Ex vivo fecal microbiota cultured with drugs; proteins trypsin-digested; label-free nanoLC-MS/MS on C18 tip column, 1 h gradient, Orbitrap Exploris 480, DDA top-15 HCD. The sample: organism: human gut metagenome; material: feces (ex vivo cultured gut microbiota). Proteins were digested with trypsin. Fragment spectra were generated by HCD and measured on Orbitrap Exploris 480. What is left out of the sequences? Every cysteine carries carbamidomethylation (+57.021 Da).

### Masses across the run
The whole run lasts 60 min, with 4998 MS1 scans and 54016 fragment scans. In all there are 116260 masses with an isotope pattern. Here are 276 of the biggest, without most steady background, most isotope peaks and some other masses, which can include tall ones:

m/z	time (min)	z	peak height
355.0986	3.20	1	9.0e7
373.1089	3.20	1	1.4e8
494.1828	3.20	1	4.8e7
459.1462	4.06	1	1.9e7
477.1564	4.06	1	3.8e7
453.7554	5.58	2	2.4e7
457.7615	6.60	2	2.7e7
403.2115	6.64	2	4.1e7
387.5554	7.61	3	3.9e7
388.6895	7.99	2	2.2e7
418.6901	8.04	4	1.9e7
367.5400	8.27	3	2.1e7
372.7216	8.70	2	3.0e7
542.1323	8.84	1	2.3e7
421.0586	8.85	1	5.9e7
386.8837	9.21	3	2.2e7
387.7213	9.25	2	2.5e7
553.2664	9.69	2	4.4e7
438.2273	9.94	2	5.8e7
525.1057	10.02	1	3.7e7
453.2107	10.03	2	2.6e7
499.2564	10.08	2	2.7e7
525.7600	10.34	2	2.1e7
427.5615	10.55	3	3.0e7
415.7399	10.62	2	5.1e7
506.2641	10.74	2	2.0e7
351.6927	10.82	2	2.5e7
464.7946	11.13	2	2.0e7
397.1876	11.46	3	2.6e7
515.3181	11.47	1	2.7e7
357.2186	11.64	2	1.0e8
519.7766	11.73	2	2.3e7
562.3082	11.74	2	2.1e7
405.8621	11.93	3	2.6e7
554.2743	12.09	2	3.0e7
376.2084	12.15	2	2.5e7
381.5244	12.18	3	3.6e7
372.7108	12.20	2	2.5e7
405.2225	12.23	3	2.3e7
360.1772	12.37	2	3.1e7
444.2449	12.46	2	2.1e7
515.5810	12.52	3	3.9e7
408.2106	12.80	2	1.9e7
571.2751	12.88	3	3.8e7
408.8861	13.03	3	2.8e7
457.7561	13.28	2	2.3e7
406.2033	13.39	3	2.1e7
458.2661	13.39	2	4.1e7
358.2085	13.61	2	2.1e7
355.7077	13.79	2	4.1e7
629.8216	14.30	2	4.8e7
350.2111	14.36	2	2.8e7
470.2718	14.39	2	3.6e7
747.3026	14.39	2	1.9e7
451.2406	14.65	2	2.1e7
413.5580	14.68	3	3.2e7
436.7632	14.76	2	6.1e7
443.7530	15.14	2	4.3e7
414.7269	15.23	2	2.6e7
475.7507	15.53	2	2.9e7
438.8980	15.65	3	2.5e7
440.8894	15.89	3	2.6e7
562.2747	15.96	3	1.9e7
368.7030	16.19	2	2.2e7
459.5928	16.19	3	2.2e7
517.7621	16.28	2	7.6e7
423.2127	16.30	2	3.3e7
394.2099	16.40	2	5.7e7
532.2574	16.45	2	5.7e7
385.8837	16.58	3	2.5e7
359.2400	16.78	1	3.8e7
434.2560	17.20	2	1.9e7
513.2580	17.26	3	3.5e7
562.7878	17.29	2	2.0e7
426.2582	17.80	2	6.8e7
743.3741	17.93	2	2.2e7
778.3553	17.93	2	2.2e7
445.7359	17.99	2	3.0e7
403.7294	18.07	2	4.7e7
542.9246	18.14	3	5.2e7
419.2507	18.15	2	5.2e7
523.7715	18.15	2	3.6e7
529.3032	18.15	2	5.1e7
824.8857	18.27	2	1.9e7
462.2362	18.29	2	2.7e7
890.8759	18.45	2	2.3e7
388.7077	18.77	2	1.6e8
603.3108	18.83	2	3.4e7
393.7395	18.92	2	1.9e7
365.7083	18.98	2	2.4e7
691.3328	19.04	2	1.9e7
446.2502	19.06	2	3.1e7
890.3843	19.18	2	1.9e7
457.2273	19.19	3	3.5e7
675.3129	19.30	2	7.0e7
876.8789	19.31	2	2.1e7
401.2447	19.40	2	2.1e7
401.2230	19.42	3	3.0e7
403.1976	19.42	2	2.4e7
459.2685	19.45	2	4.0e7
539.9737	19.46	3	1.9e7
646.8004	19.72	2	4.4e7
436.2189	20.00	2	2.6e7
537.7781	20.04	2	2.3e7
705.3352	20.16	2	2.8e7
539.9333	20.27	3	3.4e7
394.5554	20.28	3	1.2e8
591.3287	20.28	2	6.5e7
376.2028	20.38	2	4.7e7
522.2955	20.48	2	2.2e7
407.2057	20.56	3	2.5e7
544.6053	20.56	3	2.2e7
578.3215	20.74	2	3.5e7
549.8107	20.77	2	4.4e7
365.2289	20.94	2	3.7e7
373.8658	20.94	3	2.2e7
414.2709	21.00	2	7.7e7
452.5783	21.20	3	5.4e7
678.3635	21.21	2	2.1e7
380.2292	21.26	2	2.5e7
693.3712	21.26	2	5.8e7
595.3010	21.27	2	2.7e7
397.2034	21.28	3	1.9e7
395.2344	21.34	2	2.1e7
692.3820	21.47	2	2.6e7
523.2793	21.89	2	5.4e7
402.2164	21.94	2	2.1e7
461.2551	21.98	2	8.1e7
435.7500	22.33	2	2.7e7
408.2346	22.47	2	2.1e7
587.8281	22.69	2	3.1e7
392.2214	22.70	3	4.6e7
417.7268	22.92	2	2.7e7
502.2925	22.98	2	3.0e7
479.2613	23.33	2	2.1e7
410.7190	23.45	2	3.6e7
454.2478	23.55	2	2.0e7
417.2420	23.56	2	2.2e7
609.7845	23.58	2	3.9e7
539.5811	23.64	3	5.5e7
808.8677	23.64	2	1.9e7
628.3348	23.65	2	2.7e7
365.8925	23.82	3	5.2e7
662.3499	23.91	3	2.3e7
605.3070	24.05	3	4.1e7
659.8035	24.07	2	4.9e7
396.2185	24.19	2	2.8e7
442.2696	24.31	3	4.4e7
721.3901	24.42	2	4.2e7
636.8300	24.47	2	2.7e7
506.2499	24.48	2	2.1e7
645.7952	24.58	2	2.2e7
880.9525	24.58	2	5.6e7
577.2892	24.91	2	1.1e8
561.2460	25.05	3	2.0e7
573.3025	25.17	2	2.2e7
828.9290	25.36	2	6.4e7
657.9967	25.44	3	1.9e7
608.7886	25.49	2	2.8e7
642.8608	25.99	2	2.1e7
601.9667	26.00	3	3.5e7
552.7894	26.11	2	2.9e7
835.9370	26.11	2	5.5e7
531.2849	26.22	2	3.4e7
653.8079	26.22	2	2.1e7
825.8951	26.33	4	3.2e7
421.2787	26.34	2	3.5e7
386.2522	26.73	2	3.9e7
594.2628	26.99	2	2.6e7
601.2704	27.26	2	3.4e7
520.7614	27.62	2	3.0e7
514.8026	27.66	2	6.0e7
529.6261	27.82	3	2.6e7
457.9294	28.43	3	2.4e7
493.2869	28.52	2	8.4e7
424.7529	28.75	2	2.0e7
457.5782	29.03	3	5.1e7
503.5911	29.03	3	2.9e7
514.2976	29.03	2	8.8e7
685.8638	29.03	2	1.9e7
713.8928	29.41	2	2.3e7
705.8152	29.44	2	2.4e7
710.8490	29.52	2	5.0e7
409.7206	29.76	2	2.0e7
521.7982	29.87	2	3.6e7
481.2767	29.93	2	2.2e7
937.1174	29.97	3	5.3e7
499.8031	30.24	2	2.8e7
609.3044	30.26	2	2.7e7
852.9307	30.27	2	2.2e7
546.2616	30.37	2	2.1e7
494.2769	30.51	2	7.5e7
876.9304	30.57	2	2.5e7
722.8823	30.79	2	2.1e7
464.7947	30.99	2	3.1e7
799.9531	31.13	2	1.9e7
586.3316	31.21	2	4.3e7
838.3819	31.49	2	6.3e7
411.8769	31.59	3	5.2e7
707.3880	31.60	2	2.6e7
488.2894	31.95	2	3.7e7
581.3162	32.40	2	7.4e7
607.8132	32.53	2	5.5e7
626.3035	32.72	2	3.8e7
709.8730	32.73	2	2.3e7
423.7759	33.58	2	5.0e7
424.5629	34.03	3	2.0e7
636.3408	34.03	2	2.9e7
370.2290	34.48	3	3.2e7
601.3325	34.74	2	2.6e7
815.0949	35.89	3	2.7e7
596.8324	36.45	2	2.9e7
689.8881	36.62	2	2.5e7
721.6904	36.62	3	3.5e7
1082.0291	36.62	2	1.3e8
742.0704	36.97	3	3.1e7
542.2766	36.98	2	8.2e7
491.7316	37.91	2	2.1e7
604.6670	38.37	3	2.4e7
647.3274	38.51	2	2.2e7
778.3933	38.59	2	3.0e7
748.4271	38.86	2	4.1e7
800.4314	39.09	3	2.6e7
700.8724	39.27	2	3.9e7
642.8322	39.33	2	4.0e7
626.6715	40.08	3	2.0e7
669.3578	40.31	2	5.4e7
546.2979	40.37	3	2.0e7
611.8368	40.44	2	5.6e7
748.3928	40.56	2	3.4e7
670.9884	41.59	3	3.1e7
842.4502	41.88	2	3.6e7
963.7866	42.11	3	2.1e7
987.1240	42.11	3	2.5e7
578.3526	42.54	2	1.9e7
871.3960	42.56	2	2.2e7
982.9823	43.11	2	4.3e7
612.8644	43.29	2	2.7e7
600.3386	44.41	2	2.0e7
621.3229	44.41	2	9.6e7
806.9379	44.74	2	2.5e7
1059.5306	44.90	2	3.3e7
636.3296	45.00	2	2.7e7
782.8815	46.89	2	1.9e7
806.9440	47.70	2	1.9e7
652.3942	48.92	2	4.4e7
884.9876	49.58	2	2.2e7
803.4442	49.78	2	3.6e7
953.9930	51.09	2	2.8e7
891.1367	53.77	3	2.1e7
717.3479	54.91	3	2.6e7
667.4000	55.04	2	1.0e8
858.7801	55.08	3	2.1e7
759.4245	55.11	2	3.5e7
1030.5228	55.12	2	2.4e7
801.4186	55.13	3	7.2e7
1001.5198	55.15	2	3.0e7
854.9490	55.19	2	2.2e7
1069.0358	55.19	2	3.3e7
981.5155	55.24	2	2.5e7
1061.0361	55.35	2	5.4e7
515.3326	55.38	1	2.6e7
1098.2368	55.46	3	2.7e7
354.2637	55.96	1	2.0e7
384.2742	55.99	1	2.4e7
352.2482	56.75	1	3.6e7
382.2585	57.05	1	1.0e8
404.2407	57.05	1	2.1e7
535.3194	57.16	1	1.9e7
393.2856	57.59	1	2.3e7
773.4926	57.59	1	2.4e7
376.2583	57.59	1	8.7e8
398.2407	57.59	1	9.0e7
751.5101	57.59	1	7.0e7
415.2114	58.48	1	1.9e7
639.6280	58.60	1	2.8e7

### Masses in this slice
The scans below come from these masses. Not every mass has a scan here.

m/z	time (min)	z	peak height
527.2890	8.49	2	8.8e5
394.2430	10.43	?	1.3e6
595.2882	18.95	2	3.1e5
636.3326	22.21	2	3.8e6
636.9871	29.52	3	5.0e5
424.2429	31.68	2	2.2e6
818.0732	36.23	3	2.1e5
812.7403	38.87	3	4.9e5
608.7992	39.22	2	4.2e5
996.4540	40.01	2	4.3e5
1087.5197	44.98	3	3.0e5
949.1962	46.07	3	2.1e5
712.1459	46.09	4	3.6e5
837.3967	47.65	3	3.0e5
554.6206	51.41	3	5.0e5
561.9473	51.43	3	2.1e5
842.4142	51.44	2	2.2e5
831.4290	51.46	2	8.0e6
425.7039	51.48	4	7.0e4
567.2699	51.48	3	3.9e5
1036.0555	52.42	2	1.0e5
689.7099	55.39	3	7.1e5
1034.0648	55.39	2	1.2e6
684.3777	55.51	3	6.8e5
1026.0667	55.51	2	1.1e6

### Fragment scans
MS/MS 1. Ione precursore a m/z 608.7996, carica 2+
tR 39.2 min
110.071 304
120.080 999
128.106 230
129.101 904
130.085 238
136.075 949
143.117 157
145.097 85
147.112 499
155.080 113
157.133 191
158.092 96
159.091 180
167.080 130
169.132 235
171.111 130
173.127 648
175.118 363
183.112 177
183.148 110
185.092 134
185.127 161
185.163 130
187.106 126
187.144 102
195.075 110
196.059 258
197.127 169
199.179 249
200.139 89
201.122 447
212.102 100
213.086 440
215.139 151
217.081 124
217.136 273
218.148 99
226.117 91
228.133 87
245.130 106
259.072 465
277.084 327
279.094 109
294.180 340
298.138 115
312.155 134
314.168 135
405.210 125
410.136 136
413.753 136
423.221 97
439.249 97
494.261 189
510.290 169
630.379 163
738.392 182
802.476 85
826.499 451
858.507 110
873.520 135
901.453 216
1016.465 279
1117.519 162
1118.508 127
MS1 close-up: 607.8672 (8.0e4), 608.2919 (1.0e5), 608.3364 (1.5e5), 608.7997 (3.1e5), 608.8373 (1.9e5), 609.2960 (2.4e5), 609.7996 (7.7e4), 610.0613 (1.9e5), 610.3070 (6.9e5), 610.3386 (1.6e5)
Peptide candidates:
  VTDYMLAEFK (0.99)
What each peak is:
120.080 imm(F)
129.101 y1-H2O
130.085 y1-NH3
136.075 imm(Y)
147.112 y1
173.127 a2
183.112 b2-H2O
201.122 b2
294.180 y2
298.138 b3-H2O
314.168 int LAE
405.210 y3-H2O
410.136 int DYM
423.221 y3
494.261 y4
738.392 y6
901.453 y7
1016.465 y8
1117.519 y9

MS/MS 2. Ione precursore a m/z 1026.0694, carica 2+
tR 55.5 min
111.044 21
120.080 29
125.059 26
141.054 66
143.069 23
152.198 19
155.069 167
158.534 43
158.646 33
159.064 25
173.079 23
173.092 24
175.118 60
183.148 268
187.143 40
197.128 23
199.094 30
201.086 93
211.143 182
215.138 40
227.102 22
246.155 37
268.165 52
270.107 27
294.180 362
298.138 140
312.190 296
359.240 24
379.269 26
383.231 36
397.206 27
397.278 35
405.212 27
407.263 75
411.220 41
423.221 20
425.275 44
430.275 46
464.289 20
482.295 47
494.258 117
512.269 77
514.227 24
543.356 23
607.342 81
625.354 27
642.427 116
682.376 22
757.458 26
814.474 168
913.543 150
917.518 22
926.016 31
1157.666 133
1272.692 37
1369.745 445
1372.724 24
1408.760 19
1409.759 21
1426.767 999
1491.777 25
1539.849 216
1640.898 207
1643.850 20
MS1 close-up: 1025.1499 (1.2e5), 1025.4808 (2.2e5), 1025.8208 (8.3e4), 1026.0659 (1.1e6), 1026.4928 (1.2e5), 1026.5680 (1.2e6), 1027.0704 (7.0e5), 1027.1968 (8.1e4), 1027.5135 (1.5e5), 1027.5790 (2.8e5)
Peptide candidates:
  AEPITIGPDMLVGDVIALAR (0.99)
What each peak is:
173.092 a2
175.118 y1
183.148 int PI-CO
187.143 int IT-CO
197.128 int IT-H2O
201.086 b2
211.143 int PI
215.138 int IT
227.102 int EP
246.155 y2
268.165 int IGP
270.107 int GPD
294.180 int PIT-H2O
298.138 b3
312.190 int PIT
359.240 y3
397.278 int VIAL
411.220 b4
425.275 int PITI
430.275 y4
482.295 int PITIG
494.258 b5-H2O
512.269 b5
543.356 y5
607.342 b6-H2O
625.354 b6
642.427 y6
682.376 b7
757.458 y7
814.474 y8
913.543 y9
926.016 y18^2
1157.666 y11
1272.692 y12
1369.745 y13
1408.760 y14-H2O
1409.759 y14-H2O iso1
1426.767 y14
1539.849 y15
1640.898 y16

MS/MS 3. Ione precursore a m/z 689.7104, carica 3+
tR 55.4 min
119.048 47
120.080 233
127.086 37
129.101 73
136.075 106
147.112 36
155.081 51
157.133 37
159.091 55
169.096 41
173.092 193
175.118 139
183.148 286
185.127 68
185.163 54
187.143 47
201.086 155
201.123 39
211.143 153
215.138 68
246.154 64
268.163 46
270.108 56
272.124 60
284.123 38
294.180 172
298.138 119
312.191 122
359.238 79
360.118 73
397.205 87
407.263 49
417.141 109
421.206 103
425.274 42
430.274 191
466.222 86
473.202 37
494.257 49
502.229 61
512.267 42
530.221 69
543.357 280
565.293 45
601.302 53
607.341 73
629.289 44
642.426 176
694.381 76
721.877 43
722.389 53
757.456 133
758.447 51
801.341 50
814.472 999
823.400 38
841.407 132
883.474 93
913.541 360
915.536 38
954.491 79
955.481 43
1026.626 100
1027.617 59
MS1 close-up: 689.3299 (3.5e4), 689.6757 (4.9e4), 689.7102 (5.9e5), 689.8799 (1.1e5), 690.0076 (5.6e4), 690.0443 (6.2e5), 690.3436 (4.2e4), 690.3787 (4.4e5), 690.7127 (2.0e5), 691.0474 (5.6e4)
Relative to scan 2, this peptide measures about 15.99 Da heavier. The peaks in common include scan 2's y2, y3, y4, y5, y6, y7, y8 and y9.
Peptide candidates:
  AEPITIGPDM[Oxidation]LVGDVIALAR (0.95)
What each peak is:
127.086 int GP-CO
155.081 int GP
157.133 int IA-CO
173.092 a2
175.118 y1
183.148 int PI-CO
185.127 int IA
187.143 int IT-CO
201.086 b2
211.143 int PI
215.138 int IT
246.154 y2
268.163 int IGP
270.108 int GPD
272.124 int VGD
294.180 int PIT-H2O
298.138 b3
312.191 int PIT
359.238 y3
360.118 int PDM[Oxidation]
417.141 int GPDM[Oxidation]
425.274 int PITI
430.274 y4
473.202 int PDM[Oxidation]L
494.257 b5-H2O
512.267 b5
543.357 y5
607.341 b6-H2O
629.289 int PDM[Oxidation]LVG
642.426 y6
721.877 y14^2
757.456 y7
814.472 y8
913.541 y9
1026.626 y10

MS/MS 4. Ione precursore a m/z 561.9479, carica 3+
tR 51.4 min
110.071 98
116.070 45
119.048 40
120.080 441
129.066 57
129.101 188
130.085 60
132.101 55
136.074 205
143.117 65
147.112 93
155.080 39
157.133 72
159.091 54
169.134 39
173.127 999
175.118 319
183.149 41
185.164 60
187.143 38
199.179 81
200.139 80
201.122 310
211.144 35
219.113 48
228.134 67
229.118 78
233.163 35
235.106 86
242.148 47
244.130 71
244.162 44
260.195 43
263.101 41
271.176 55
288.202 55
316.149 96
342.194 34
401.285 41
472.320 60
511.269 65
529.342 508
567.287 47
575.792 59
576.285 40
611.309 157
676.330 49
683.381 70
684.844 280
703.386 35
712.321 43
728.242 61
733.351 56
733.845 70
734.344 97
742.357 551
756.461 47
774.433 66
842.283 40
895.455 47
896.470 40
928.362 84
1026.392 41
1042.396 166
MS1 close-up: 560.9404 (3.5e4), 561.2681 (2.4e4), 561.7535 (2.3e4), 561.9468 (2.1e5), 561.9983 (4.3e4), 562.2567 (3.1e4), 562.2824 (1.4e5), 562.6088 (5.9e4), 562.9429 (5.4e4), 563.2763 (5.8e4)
Peptide candidates:
  SLDFAEAGDNIGALLR with a sodium ion in place of a proton (+21.982 Da) (unlocalised) (0.90)
What each peak is:
120.080 imm(F)
129.066 int AG
173.127 a2
175.118 y1
200.139 int NI-CO
201.122 b2
219.113 int FA
228.134 int NI
229.118 int LD
235.106 int DF-CO
242.148 int IGA
263.101 int DF
271.176 y2-NH3
288.202 y2
316.149 b3
401.285 y3
472.320 y4
511.269 y10^2
529.342 y5
575.792 y11^2
611.309 y12^2
676.330 y13-NH3^2
684.844 y13^2
733.351 y14-H2O^2
733.845 y14-NH3^2
734.344 y14-NH3^2 iso1
742.357 y14^2
756.461 y7
928.362 b9
1042.396 b10

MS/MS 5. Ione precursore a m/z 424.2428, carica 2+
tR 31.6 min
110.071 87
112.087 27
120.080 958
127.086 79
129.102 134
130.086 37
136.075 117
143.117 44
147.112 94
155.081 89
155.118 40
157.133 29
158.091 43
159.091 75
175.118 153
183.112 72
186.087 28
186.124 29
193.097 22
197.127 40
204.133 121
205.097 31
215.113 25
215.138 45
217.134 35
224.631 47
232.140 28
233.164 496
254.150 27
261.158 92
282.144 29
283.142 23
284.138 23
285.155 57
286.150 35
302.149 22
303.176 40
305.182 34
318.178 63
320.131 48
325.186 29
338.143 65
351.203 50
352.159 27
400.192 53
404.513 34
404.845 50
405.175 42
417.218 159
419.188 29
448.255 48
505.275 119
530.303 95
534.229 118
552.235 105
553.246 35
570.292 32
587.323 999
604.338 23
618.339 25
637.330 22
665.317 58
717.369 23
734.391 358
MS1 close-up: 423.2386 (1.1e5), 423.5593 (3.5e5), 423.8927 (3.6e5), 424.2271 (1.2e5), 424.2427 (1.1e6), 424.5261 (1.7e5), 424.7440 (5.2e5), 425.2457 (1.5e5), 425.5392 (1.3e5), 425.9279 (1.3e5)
Peptide candidates:
  LFGLNAGR (0.99)
What each peak is:
112.087 imm(R-NH3)
120.080 imm(F)
158.091 y1-NH3
175.118 y1
186.087 int NA
205.097 int FG
215.113 y2-NH3
232.140 y2
233.164 a2
261.158 b2
285.155 int GLN
286.150 y3-NH3
303.176 y3
318.178 b3
400.192 y4-NH3
417.218 y4
530.303 y5
570.292 y6-NH3
587.323 y6
717.369 y7-NH3
734.391 y7
Likely also present: EAHVDLVGPFGK (3+), giving y1 147.112, y2 204.133, b3 338.143, y3 351.203, y4 448.255, y5 505.275, b5 552.235, y6 604.338, b6 665.317

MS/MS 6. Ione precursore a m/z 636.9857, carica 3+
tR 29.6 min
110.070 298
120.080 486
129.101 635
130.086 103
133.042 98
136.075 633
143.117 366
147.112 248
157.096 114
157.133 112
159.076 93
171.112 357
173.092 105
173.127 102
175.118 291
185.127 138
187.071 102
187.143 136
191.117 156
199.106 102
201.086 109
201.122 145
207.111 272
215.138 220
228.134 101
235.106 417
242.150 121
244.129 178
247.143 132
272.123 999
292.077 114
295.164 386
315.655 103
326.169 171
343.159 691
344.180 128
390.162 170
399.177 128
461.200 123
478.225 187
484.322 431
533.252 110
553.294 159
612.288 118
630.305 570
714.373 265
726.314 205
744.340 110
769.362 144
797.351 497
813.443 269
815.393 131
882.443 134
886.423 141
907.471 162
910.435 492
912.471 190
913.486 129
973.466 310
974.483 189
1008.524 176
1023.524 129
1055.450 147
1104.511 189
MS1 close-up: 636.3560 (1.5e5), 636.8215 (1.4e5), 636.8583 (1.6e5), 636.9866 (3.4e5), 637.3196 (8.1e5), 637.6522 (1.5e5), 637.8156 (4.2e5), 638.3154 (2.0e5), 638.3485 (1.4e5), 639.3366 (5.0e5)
Peptide candidates:
  RYEYNALLAANPPDSSK (0.99)
What each peak is:
129.101 y1-H2O
130.086 y1-NH3
136.075 imm(Y)
147.112 y1
315.655 y6^2
399.177 b6^2
533.252 y5
612.288 y6-H2O
630.305 y6
726.314 b5
744.340 y7
769.362 a6
797.351 b6
815.393 y8
882.443 a7
886.423 y9
910.435 b7
1023.524 b8

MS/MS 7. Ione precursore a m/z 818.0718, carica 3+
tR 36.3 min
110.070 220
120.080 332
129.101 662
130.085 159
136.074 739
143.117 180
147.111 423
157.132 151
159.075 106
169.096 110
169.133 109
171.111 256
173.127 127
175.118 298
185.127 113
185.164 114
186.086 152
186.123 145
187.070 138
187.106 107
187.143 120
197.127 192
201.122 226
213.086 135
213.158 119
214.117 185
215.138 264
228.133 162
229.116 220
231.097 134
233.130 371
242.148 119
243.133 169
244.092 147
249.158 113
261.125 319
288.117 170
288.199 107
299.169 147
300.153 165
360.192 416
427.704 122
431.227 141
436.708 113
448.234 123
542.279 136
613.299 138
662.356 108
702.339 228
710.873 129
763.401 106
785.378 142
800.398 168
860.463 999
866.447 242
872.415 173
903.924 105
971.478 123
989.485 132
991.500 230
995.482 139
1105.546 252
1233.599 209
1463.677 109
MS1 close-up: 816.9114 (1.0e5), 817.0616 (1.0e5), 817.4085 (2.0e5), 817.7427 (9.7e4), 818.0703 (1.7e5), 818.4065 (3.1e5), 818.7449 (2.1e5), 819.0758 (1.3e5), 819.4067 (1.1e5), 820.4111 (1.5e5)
Peptide candidates:
  M[Oxidation]LVAN[Deamidated]GVTSVTEGANMPTTLEATK (0.85)
  other (0.15)
What each peak is:
129.101 y1-H2O
130.085 y1-NH3
147.111 y1
197.127 b2-CH4SO
233.130 a2
244.092 int AN[Deamidated]G
261.125 b2
288.117 int TEG
300.153 int PTT
360.192 b3
431.227 b4
448.234 y4
542.279 int PTTLE
662.356 y6
702.339 b7
763.401 y7
785.378 b8-H2O
860.463 y8
872.415 b9-H2O
971.478 b10-H2O
989.485 b10
991.500 y9
1105.546 y10
1233.599 y12
1463.677 y14

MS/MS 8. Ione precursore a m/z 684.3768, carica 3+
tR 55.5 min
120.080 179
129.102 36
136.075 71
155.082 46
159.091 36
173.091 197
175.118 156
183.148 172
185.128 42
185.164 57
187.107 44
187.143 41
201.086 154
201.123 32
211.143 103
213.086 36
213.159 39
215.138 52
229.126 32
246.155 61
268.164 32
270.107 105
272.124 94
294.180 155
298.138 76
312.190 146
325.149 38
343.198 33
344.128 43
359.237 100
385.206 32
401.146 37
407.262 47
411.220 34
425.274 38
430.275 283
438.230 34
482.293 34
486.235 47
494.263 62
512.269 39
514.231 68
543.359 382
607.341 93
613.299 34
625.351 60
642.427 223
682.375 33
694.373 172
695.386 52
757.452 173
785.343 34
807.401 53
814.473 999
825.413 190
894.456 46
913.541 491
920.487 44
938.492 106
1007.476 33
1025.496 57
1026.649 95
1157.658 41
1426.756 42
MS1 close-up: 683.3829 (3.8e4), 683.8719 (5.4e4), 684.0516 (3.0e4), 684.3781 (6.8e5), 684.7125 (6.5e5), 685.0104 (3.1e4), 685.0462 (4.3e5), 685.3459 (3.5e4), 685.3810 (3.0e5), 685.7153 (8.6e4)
Same neutral mass as scan 2, in a different charge state and at about the same time. Shared peaks include that scan's y4, y5, y6, y7, y8, y9, y11 and y14.
Peptide candidates:
  AEPITIGPDMLVGDVIALAR (0.99)
What each peak is:
155.082 int GP
173.091 a2
175.118 y1
183.148 int PI-CO
185.128 int IA
185.164 int LV-CO
187.143 int IT-CO
201.086 b2
211.143 int PI
213.086 int PD
213.159 int LV
215.138 int IT
229.126 y2-NH3
246.155 y2
268.164 int IGP
270.107 int GPD
272.124 int VGD
294.180 int PIT-H2O
298.138 b3
312.190 int PIT
344.128 int PDM
359.237 y3
385.206 int LVGD
401.146 int GPDM
411.220 b4
425.274 int PITI
430.275 y4
482.293 int PITIG
494.263 b5-H2O
512.269 b5
543.359 y5
607.341 b6-H2O
613.299 int PDMLVG
625.351 b6
642.427 y6
682.375 b7
757.452 y7
814.473 y8
894.456 b9
913.541 y9
1007.476 b10-H2O
1025.496 b10
1157.658 y11
1426.756 y14

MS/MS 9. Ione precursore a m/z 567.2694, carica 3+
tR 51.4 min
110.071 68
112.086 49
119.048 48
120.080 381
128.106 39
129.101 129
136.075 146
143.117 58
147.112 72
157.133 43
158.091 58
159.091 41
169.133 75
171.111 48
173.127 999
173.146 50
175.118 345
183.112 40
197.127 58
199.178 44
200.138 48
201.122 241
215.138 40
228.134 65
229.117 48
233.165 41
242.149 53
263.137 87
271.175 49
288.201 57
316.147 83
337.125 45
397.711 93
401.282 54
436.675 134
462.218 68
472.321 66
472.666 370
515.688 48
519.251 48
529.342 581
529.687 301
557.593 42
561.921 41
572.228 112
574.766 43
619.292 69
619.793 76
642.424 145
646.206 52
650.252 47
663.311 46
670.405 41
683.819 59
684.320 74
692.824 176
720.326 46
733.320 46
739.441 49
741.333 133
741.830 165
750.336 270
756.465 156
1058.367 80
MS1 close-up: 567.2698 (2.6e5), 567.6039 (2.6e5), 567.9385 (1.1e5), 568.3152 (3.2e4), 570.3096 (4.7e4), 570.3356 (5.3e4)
Compared with scan 4, the neutral mass is about 15.96 Da heavier. The peaks in common include that scan's b2, b3, y1, y2, y3, y4, y5 and y7. Moved by the same mass, divided by the ion's charge: that scan's b10 to 1058.367, y10^2 to 519.251, y12^2 to 619.292, y13^2 to 692.824, y14^2 to 750.336.
Peptide candidates:
  SLDFAEAGDNIGALLR and a calcium ion in place of two protons (+37.947 Da), position not fixed by the fragments (0.90)
What each peak is:
112.086 imm(R-NH3)
120.080 imm(F)
143.117 int IG-CO
158.091 y1-NH3
171.111 int IG
173.127 a2
175.118 y1
183.112 b2-H2O
200.138 int NI-CO
201.122 b2
228.134 int NI
229.117 int LD
242.149 int IGA
271.175 y2-NH3
288.201 y2
316.147 b3
401.282 y3
462.218 y13^3
472.321 y4
519.251 y10^2
529.342 y5
574.766 y11-H2O^2
619.292 y12^2
619.793 y12^2 iso1
642.424 y6
683.819 y13-H2O^2
684.320 y13-H2O^2 iso1
692.824 y13^2
739.441 y7-NH3
741.333 y14-H2O^2
741.830 y14-NH3^2
750.336 y14^2
756.465 y7
1058.367 b10

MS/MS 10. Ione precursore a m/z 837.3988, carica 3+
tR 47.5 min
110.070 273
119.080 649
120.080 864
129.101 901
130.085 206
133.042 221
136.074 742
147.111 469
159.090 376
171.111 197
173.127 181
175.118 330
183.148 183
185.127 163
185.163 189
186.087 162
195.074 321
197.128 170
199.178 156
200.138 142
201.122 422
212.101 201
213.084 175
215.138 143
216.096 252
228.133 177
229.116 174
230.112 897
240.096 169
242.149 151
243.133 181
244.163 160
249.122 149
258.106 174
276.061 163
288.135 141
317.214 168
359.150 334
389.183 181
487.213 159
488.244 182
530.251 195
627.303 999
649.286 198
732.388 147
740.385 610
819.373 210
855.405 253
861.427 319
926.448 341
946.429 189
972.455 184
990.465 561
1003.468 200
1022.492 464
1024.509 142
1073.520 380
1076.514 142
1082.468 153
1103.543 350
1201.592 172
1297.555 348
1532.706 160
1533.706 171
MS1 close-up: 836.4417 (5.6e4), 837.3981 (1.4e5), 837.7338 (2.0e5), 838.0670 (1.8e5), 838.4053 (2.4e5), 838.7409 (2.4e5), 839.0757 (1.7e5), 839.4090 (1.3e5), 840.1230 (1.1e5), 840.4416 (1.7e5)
Peptide candidates:
  TQEFLDMIDTDKFADLPPEER (0.99)
What each peak is:
120.080 imm(F)
175.118 y1
212.101 b2-H2O
213.084 b2-NH3
230.112 b2
359.150 b3
530.251 y4
627.303 y5
740.385 y6
819.373 b14-H2O^2
855.405 y7
926.448 y8
946.429 y16^2
1073.520 y9
1076.514 y18^2
1201.592 y10
1532.706 y13
1533.706 y13 iso1

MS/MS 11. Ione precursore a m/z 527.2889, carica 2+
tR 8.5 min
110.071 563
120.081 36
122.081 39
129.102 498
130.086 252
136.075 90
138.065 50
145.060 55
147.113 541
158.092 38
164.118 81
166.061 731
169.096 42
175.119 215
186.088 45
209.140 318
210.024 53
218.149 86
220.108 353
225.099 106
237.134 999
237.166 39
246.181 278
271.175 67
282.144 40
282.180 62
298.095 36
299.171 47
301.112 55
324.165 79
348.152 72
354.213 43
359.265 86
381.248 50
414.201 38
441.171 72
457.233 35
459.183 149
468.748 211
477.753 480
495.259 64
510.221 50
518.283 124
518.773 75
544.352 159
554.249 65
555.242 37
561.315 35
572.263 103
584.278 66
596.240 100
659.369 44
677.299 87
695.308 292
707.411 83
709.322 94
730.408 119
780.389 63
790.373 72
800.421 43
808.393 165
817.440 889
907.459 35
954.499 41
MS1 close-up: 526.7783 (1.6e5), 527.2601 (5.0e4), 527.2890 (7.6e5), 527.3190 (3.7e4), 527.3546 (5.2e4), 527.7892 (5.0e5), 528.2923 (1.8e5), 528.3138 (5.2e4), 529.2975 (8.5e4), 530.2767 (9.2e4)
Peptide candidates:
  VHSADGQIVK (0.99)
What each peak is:
110.071 imm(H)
129.102 y1-H2O
130.086 y1-NH3
147.113 y1
158.092 int GQ-CO
186.088 int GQ
209.140 a2
225.099 int HS
237.134 b2
246.181 y2
299.171 int GQI
301.112 int DGQ
324.165 b3
359.265 y3
414.201 int DGQI
468.748 y9-H2O^2
477.753 y9^2
518.283 p-H2O^2
518.773 p-NH3^2
659.369 y6
677.299 b7-H2O
695.308 b7
730.408 y7
800.421 y8-NH3
808.393 b8
817.440 y8
907.459 b9
954.499 y9

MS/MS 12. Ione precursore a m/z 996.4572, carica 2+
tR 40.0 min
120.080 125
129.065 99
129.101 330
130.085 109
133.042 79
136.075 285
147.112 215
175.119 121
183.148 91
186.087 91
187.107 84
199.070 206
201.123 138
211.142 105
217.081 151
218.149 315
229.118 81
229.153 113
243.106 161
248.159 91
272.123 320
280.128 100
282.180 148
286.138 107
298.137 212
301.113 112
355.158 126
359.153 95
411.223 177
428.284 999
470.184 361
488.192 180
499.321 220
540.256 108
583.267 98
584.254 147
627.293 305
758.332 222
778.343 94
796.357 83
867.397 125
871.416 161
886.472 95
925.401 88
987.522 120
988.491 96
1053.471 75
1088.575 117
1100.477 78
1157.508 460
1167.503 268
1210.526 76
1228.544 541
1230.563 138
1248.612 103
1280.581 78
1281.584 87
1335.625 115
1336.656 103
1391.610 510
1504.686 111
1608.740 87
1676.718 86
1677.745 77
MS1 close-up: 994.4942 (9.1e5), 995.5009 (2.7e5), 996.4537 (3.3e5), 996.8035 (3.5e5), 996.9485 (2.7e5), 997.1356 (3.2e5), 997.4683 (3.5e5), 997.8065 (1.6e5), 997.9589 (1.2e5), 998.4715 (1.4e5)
Peptide candidates:
  ESVGDIYAGNDIMSEYTK (0.90)
What each peak is:
129.065 int AG
129.101 y1-H2O
130.085 y1-NH3
136.075 imm(Y)
147.112 y1
187.107 int SV
199.070 b2-H2O
201.123 int DI-CO
217.081 b2
229.118 int DI
243.106 int AGN
248.159 y2
272.123 int VGD
286.138 int GDI
298.137 b3-H2O
355.158 b4-H2O
359.153 int SVGD
411.223 y3
470.184 b5-H2O
488.192 b5
540.256 y4
583.267 b6-H2O
627.293 y5
758.332 y6
871.416 y7
1100.477 y9
1157.508 y10
1210.526 y11-H2O
1228.544 y11
1391.610 y12
1504.686 y13
1676.718 y15

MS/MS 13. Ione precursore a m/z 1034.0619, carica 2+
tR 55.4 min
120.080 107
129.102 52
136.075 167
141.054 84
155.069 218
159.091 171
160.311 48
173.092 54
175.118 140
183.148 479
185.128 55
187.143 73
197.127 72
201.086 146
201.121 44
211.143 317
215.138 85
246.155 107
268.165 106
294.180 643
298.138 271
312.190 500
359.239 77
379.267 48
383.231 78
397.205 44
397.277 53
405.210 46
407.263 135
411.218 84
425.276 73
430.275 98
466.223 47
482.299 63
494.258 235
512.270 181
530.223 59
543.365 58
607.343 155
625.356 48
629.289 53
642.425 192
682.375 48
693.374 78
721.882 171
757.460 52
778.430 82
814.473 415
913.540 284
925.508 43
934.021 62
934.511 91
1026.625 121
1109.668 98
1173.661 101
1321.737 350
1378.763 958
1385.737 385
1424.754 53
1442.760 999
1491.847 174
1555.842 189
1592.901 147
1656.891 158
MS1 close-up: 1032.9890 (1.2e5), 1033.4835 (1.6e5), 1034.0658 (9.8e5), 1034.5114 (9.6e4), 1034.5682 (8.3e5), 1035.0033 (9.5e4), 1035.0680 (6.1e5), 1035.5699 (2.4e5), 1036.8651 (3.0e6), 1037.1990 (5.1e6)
The same neutral mass as scan 3, at another charge and at about the same time. The peaks in common include scan 3's y4, y5, y6, y7, y8, y9, y10 and y14^2.
Peptide candidates:
  AEPITIGPDM[Oxidation]LVGDVIALAR (0.99)
What each peak is:
173.092 a2
175.118 y1
183.148 int PI-CO
185.128 int IA
187.143 int IT-CO
197.127 int IT-H2O
201.086 b2
211.143 int PI
215.138 int IT
246.155 y2
268.165 int IGP
294.180 int PIT-H2O
298.138 b3
312.190 int PIT
359.239 y3
397.277 int VIAL
411.218 b4
425.276 int PITI
430.275 y4
482.299 int PITIG
494.258 b5-H2O
512.270 b5
543.365 y5
607.343 b6-H2O
625.356 b6
629.289 int PDM[Oxidation]LVG
642.425 y6
682.375 b7
693.374 y13^2
721.882 y14^2
757.460 y7
778.430 y15^2
814.473 y8
913.540 y9
925.508 y18-NH3^2
934.021 y18^2
1026.625 y10
1109.668 y11-CH4SO
1173.661 y11
1321.737 y13-CH4SO
1378.763 y14-CH4SO
1385.737 y13
1424.754 y14-H2O
1442.760 y14
1491.847 y15-CH4SO
1555.842 y15
1592.901 y16-CH4SO
1656.891 y16

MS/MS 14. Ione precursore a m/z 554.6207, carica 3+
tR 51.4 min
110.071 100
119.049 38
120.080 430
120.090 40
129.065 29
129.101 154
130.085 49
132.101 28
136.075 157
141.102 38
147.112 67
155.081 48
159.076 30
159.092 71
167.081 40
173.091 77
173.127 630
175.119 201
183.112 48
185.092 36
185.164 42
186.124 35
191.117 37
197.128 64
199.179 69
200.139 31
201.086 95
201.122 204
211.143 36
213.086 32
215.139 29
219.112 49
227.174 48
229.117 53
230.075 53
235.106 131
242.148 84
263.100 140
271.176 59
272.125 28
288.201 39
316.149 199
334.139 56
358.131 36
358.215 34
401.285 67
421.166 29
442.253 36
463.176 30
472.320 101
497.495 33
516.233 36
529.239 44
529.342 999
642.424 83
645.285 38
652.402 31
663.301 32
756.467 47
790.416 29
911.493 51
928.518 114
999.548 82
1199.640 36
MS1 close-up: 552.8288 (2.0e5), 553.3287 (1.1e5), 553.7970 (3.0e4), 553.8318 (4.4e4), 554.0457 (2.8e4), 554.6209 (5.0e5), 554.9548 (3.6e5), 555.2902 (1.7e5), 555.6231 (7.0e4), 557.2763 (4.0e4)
Compared with scan 4, this peptide measures about 21.98 Da lighter. Recurring here: scan 4's b2, b3, y1, y2, y3, y4, y5 and y7.
Peptide candidates:
  SLDFAEAGDNIGALLR (0.99)
What each peak is:
120.080 imm(F)
129.065 int AG
173.091 int AE-CO
173.127 a2
175.119 y1
183.112 b2-H2O
191.117 int FA-CO
199.179 int LL-CO
201.086 int AE
201.122 b2
219.112 int FA
227.174 int LL
229.117 int LD
230.075 int DN
235.106 int DF-CO
242.148 int IGA
263.100 int DF
271.176 y2-NH3
272.125 int AEA
288.201 y2
316.149 b3
334.139 int DFA
358.131 int AGDN
401.285 y3
463.176 int DFAE
472.320 y4
529.342 y5
642.424 y6
645.285 b6-H2O
663.301 b6
756.467 y7
911.493 y9-NH3
928.518 y9
999.548 y10
1199.640 y12

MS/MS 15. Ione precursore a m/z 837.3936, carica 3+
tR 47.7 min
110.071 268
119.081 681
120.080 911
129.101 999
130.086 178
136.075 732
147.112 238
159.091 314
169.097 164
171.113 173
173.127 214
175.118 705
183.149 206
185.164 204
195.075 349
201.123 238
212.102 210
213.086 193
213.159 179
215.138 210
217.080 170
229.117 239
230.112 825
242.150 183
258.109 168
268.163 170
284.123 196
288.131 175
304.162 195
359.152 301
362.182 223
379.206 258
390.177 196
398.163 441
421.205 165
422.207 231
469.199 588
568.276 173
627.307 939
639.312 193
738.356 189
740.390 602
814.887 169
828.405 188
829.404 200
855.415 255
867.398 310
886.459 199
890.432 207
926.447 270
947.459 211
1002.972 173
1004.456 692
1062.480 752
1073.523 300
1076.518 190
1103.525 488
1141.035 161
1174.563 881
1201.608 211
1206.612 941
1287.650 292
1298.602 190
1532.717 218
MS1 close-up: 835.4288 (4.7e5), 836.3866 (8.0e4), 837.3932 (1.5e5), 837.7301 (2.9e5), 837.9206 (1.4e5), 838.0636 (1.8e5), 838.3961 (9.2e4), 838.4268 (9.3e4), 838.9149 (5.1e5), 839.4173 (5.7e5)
The same precursor as scan 10 and at about the same time. Shared peaks include that scan's y5, y6, y7, y8, y9, y10, y13 and y18^2.
Peptide candidates:
  TQEFLDMIDTDKFADLPPEER (0.99)
What each peak is:
120.080 imm(F)
175.118 y1
212.102 b2-H2O
213.086 b2-NH3
230.112 b2
304.162 y2
359.152 b3
362.182 y6-NH3^2
627.307 y5
740.390 y6
814.887 y14-NH3^2
855.415 y7
926.447 y8
1002.972 y17^2
1073.523 y9
1076.518 y18^2
1141.035 y19^2
1201.608 y10
1532.717 y13

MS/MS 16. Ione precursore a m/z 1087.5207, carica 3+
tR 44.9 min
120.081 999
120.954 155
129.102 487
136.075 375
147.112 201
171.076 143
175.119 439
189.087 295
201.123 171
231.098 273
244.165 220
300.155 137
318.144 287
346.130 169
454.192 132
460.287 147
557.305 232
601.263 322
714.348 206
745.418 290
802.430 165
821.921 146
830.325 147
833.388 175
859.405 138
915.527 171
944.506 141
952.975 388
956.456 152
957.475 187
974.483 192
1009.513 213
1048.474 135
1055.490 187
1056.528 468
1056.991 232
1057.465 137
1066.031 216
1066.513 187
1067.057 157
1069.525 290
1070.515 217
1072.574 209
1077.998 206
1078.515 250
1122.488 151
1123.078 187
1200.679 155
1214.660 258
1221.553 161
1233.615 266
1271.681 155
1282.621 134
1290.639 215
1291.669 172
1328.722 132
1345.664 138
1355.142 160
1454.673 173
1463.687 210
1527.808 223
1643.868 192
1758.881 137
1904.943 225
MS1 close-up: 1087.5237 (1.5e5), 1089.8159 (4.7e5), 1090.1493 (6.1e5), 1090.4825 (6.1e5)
Peptide candidates:
  STFSEEN[Deamidated]GYNLIFDDAQQKQENQLTAIR (0.70)
  STFSEENGYN[Deamidated]LIFDDAQQKQENQLTAIR (0.20)
What each peak is (top candidate):
120.081 imm(F)
136.075 imm(Y)
171.076 b2-H2O
175.119 y1
189.087 b2
318.144 b3-H2O
460.287 y4
821.921 y14^2
944.506 y8
952.975 y16^2
1009.513 y17^2
1072.574 y9
1123.078 y19^2
1200.679 y10
1290.639 y22^2
1328.722 y11
1355.142 y23^2
1454.673 y25-NH3^2
1527.808 y13
1904.943 y16

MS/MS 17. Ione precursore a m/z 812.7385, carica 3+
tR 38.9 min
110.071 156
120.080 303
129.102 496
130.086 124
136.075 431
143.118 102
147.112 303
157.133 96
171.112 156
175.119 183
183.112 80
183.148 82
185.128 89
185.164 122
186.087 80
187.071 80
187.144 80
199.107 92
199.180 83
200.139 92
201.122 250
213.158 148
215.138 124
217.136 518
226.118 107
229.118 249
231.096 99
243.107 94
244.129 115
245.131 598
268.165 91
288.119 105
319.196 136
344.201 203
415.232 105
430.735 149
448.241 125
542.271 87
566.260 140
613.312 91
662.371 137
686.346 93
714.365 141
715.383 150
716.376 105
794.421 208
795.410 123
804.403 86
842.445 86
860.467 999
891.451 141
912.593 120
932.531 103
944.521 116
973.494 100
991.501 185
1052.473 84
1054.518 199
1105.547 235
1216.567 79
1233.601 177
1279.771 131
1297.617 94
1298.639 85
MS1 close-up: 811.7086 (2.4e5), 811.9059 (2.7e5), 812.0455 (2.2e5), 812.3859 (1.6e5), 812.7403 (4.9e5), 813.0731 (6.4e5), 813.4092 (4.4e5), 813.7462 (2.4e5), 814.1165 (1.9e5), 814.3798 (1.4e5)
Relative to scan 7, the neutral mass is about 16.00 Da lighter. The peaks in common include that scan's y1, y4, y6, y8, y9, y10 and y12. Shifted by that mass: that scan's b2 to 245.131, b3 to 344.201, b4 to 415.232, b7 to 686.346, b10 to 973.494.
Peptide candidates:
  MLVAN[Deamidated]GVTSVTEGANMPTTLEATK (0.95)
What each peak is:
129.102 y1-H2O
130.086 y1-NH3
147.112 y1
217.136 a2
243.107 int GAN
245.131 b2
288.119 int TEG
319.196 y3
344.201 b3
415.232 b4
430.735 y8^2
448.241 y4
613.312 int PTTLEA
662.371 y6
686.346 b7
842.445 y8-H2O
860.467 y8
973.494 b10
991.501 y9
1105.547 y10
1216.567 y12-NH3
1233.601 y12

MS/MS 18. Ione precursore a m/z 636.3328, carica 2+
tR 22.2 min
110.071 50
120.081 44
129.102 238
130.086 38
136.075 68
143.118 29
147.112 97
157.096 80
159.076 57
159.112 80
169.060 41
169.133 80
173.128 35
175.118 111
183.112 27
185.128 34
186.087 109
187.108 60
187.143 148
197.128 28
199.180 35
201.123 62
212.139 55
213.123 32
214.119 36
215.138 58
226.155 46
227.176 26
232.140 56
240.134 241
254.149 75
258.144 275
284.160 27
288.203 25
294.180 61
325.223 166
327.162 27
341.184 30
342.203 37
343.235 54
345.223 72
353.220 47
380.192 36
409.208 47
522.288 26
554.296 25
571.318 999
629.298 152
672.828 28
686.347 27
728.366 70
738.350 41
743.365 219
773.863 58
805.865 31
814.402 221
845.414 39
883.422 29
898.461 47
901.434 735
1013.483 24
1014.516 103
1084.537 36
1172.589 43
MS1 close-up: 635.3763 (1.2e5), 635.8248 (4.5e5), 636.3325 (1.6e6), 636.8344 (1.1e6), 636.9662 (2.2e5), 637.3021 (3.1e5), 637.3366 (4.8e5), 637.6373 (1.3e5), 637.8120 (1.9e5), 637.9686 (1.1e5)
Peptide candidates:
  VGTISAGDPEIGR (0.99)
What each peak is:
129.102 a2
157.096 b2
159.076 int GT
173.128 int IS-CO
175.118 y1
183.112 int IS-H2O
187.143 int TI-CO
197.128 int TI-H2O
201.123 int IS
215.138 int TI
232.140 y2
240.134 b3-H2O
258.144 b3
345.223 y3
353.220 b4-H2O
554.296 y5-NH3
571.318 y5
686.347 y6
743.365 y7
814.402 y8
883.422 y9-H2O
901.434 y9
1014.516 y10
1172.589 y12

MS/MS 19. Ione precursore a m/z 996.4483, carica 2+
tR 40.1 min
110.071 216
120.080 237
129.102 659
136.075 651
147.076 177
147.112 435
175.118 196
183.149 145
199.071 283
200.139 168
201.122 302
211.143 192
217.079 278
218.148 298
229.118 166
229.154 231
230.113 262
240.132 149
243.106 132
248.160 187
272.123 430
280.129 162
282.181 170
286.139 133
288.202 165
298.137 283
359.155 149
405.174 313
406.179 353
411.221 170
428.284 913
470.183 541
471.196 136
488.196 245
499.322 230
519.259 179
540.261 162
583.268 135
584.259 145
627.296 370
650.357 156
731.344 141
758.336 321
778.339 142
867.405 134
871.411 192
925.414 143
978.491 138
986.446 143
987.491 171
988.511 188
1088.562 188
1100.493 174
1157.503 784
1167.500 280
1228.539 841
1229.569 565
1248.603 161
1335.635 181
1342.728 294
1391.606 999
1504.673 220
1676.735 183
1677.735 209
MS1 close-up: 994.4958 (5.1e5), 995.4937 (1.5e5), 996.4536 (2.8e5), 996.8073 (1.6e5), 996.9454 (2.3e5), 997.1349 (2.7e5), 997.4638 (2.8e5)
The same precursor as scan 12 and at about the same time. Recurring here: that scan's y6, y7, y9, y10, y11, y12, y13 and y15.
Peptide candidates:
  ESVGDIYAGNDIMSEYTK (0.99)
What each peak is:
129.102 y1-H2O
136.075 imm(Y)
147.112 y1
199.071 b2-H2O
201.122 int DI-CO
217.079 b2
229.118 int DI
243.106 int AGN
248.160 y2
272.123 int VGD
286.139 int GDI
298.137 b3-H2O
359.155 int SVGD
411.221 y3
470.183 b5-H2O
488.196 b5
540.261 y4
583.268 b6-H2O
627.296 y5
758.336 y6
871.411 y7
986.446 y8
1100.493 y9
1157.503 y10
1228.539 y11
1391.606 y12
1504.673 y13
1676.735 y15
1677.735 y15 iso1

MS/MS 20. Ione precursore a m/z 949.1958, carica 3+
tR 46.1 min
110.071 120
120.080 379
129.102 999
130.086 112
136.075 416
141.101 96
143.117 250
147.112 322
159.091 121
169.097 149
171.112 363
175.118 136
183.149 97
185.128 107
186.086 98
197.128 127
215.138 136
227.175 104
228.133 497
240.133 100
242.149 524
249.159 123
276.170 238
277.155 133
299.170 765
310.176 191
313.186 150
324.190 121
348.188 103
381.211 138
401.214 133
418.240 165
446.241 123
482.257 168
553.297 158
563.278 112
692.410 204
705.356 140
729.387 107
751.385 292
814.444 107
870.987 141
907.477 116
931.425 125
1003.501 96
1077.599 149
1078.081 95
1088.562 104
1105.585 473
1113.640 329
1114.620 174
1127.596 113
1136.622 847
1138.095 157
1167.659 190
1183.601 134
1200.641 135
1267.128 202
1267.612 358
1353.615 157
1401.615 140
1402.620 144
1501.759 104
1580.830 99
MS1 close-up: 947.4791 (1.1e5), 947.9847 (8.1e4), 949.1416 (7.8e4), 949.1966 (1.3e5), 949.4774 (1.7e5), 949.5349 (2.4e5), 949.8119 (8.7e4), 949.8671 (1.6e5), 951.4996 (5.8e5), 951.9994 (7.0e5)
Peptide candidates:
  INAFKPTADRPFVLGLPTGGTPLTAYK (0.99)
What each peak is:
120.080 imm(F)
129.102 y1-H2O
130.086 y1-NH3
136.075 imm(Y)
143.117 int LG-CO
147.112 y1
171.112 int LG
186.086 int NA
197.128 int LT-H2O
215.138 int LT
228.133 b2
276.170 int FK
299.170 b3
310.176 y2
381.211 y3
418.240 a4
446.241 b4
482.257 y4
553.297 y11^2
692.410 y6
729.387 b13^2
814.444 b15^2
870.987 b16^2
907.477 y9
1077.599 b21^2
1088.562 y11-NH3
1105.585 y11
1114.620 b10
1127.596 y22-H2O^2
1136.622 y22^2
1200.641 y12-H2O

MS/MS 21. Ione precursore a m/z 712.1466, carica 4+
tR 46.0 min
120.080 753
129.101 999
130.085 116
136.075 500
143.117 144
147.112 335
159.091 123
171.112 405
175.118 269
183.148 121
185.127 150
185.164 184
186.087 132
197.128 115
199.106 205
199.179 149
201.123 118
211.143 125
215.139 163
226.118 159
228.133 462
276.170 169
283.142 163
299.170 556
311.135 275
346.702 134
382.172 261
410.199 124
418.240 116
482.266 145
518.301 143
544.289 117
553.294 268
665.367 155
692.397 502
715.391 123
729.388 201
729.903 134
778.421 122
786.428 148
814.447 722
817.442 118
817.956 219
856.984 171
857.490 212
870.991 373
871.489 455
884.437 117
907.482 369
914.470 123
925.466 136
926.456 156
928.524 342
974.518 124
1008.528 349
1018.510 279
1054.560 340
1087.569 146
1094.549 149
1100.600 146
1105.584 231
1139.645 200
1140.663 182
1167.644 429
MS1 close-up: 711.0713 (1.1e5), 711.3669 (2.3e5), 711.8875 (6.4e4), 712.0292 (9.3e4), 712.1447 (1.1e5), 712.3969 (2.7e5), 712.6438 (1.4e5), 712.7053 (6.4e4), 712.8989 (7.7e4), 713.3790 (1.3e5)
The same neutral mass as scan 20, in a different charge state and at about the same time. Recurring here: that scan's b13^2, b15^2, b16^2, y1, y6, y9, y11 and y11^2.
Peptide candidates:
  INAFKPTADRPFVLGLPTGGTPLTAYK (0.90)
What each peak is:
120.080 imm(F)
129.101 y1-H2O
130.085 y1-NH3
136.075 imm(Y)
143.117 int LG-CO
147.112 y1
171.112 int LG
183.148 int LP-CO
186.087 int NA
197.128 int LT-H2O
199.106 int PT
211.143 int LP
215.139 int LT
228.133 b2
276.170 int FK
299.170 b3
346.702 y6^2
544.289 y11-H2O^2
553.294 y11^2
692.397 y6
729.388 b13^2
814.447 b15^2
817.956 y16^2
870.991 b16^2
871.489 b16^2 iso1
907.482 y9
1008.528 y10
1087.569 y11-H2O
1105.584 y11

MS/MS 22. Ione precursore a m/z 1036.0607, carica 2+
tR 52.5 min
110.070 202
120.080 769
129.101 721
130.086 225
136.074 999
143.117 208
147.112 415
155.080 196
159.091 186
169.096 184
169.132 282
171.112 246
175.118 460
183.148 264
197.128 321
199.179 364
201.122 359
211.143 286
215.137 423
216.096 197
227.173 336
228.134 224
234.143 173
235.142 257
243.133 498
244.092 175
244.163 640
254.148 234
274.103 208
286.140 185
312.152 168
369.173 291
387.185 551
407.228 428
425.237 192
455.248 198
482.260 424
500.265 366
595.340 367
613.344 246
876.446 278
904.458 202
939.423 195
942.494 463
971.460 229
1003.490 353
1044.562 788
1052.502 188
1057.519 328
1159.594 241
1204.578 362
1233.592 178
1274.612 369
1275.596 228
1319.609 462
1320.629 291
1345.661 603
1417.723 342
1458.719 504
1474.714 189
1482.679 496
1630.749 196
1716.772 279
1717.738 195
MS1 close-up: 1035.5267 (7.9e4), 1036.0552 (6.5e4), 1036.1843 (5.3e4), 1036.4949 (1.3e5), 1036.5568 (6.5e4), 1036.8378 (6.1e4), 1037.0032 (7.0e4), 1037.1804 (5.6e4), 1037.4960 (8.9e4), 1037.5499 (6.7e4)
Peptide candidates:
  LLDGTLLADDPLANEIYPK (0.90)
What each peak is:
129.101 y1-H2O
130.086 y1-NH3
136.074 imm(Y)
147.112 y1
199.179 a2
227.173 b2
244.163 y2
274.103 int DGT
286.140 int LDG
387.185 int LDGT
407.228 y3
482.260 b5-H2O
500.265 b5
595.340 b6-H2O
613.344 b6
1044.562 y9
1159.594 y10
1274.612 y11
1345.661 y12
1458.719 y13

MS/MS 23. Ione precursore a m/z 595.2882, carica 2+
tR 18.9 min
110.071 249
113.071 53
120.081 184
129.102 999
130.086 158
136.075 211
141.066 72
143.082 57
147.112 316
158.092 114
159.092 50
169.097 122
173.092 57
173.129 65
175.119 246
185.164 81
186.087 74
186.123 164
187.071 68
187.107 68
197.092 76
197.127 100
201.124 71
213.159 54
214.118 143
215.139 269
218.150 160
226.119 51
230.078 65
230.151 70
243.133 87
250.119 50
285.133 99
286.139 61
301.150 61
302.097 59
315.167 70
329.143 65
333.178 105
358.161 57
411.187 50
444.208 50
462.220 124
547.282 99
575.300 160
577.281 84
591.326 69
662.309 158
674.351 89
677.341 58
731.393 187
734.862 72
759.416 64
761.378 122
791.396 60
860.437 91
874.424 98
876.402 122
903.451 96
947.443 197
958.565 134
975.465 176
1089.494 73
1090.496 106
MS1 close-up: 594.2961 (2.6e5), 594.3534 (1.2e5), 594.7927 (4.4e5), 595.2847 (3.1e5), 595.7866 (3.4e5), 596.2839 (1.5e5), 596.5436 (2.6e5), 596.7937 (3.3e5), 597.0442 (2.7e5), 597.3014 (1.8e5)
Peptide candidates:
  VNDEGVIEDAK at M+1 (0.99)
What each peak is:
129.102 y1-H2O
130.086 y1-NH3
147.112 y1
186.123 a2
197.092 b2-NH3
201.124 y2-NH3
214.118 b2
218.150 y2
286.139 int EGV
301.150 a3
302.097 int DEG
315.167 y3-H2O
329.143 b3
333.178 y3
358.161 int IED
444.208 y4-H2O
462.220 y4
575.300 y5
731.393 y7
860.437 y8
975.465 y9
1089.494 y10
1090.496 y10 iso1

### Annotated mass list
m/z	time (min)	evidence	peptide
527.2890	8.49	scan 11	VHSADGQIVK
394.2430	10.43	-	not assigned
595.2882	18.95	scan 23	VNDEGVIEDAK at M+1
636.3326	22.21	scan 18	VGTISAGDPEIGR
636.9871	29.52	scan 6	RYEYNALLAANPPDSSK
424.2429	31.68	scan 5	LFGLNAGR
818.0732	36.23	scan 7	M[Oxidation]LVAN[Deamidated]GVTSVTEGANMPTTLEATK
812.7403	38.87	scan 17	MLVAN[Deamidated]GVTSVTEGANMPTTLEATK
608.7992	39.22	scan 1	VTDYMLAEFK
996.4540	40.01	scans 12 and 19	ESVGDIYAGNDIMSEYTK
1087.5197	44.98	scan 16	STFSEEN[Deamidated]GYNLIFDDAQQKQENQLTAIR (site uncertain)
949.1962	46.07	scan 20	INAFKPTADRPFVLGLPTGGTPLTAYK
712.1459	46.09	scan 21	INAFKPTADRPFVLGLPTGGTPLTAYK
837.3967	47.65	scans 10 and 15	TQEFLDMIDTDKFADLPPEER
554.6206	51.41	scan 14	SLDFAEAGDNIGALLR
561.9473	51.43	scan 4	SLDFAEAGDNIGALLR, carrying a sodium ion in place of a proton (+21.982 Da) at an undetermined site
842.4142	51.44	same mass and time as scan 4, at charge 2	SLDFAEAGDNIGALLR, carrying a sodium ion in place of a proton (+21.982 Da) at an undetermined site
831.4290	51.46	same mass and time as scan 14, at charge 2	SLDFAEAGDNIGALLR
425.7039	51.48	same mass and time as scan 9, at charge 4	SLDFAEAGDNIGALLR + a calcium ion in place of two protons (+37.947 Da) (site open)
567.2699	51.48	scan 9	SLDFAEAGDNIGALLR with a calcium ion in place of two protons (+37.947 Da); the site is not settled
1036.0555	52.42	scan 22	LLDGTLLADDPLANEIYPK
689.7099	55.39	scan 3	AEPITIGPDM[Oxidation]LVGDVIALAR
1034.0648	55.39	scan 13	AEPITIGPDM[Oxidation]LVGDVIALAR
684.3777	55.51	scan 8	AEPITIGPDMLVGDVIALAR
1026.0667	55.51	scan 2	AEPITIGPDMLVGDVIALAR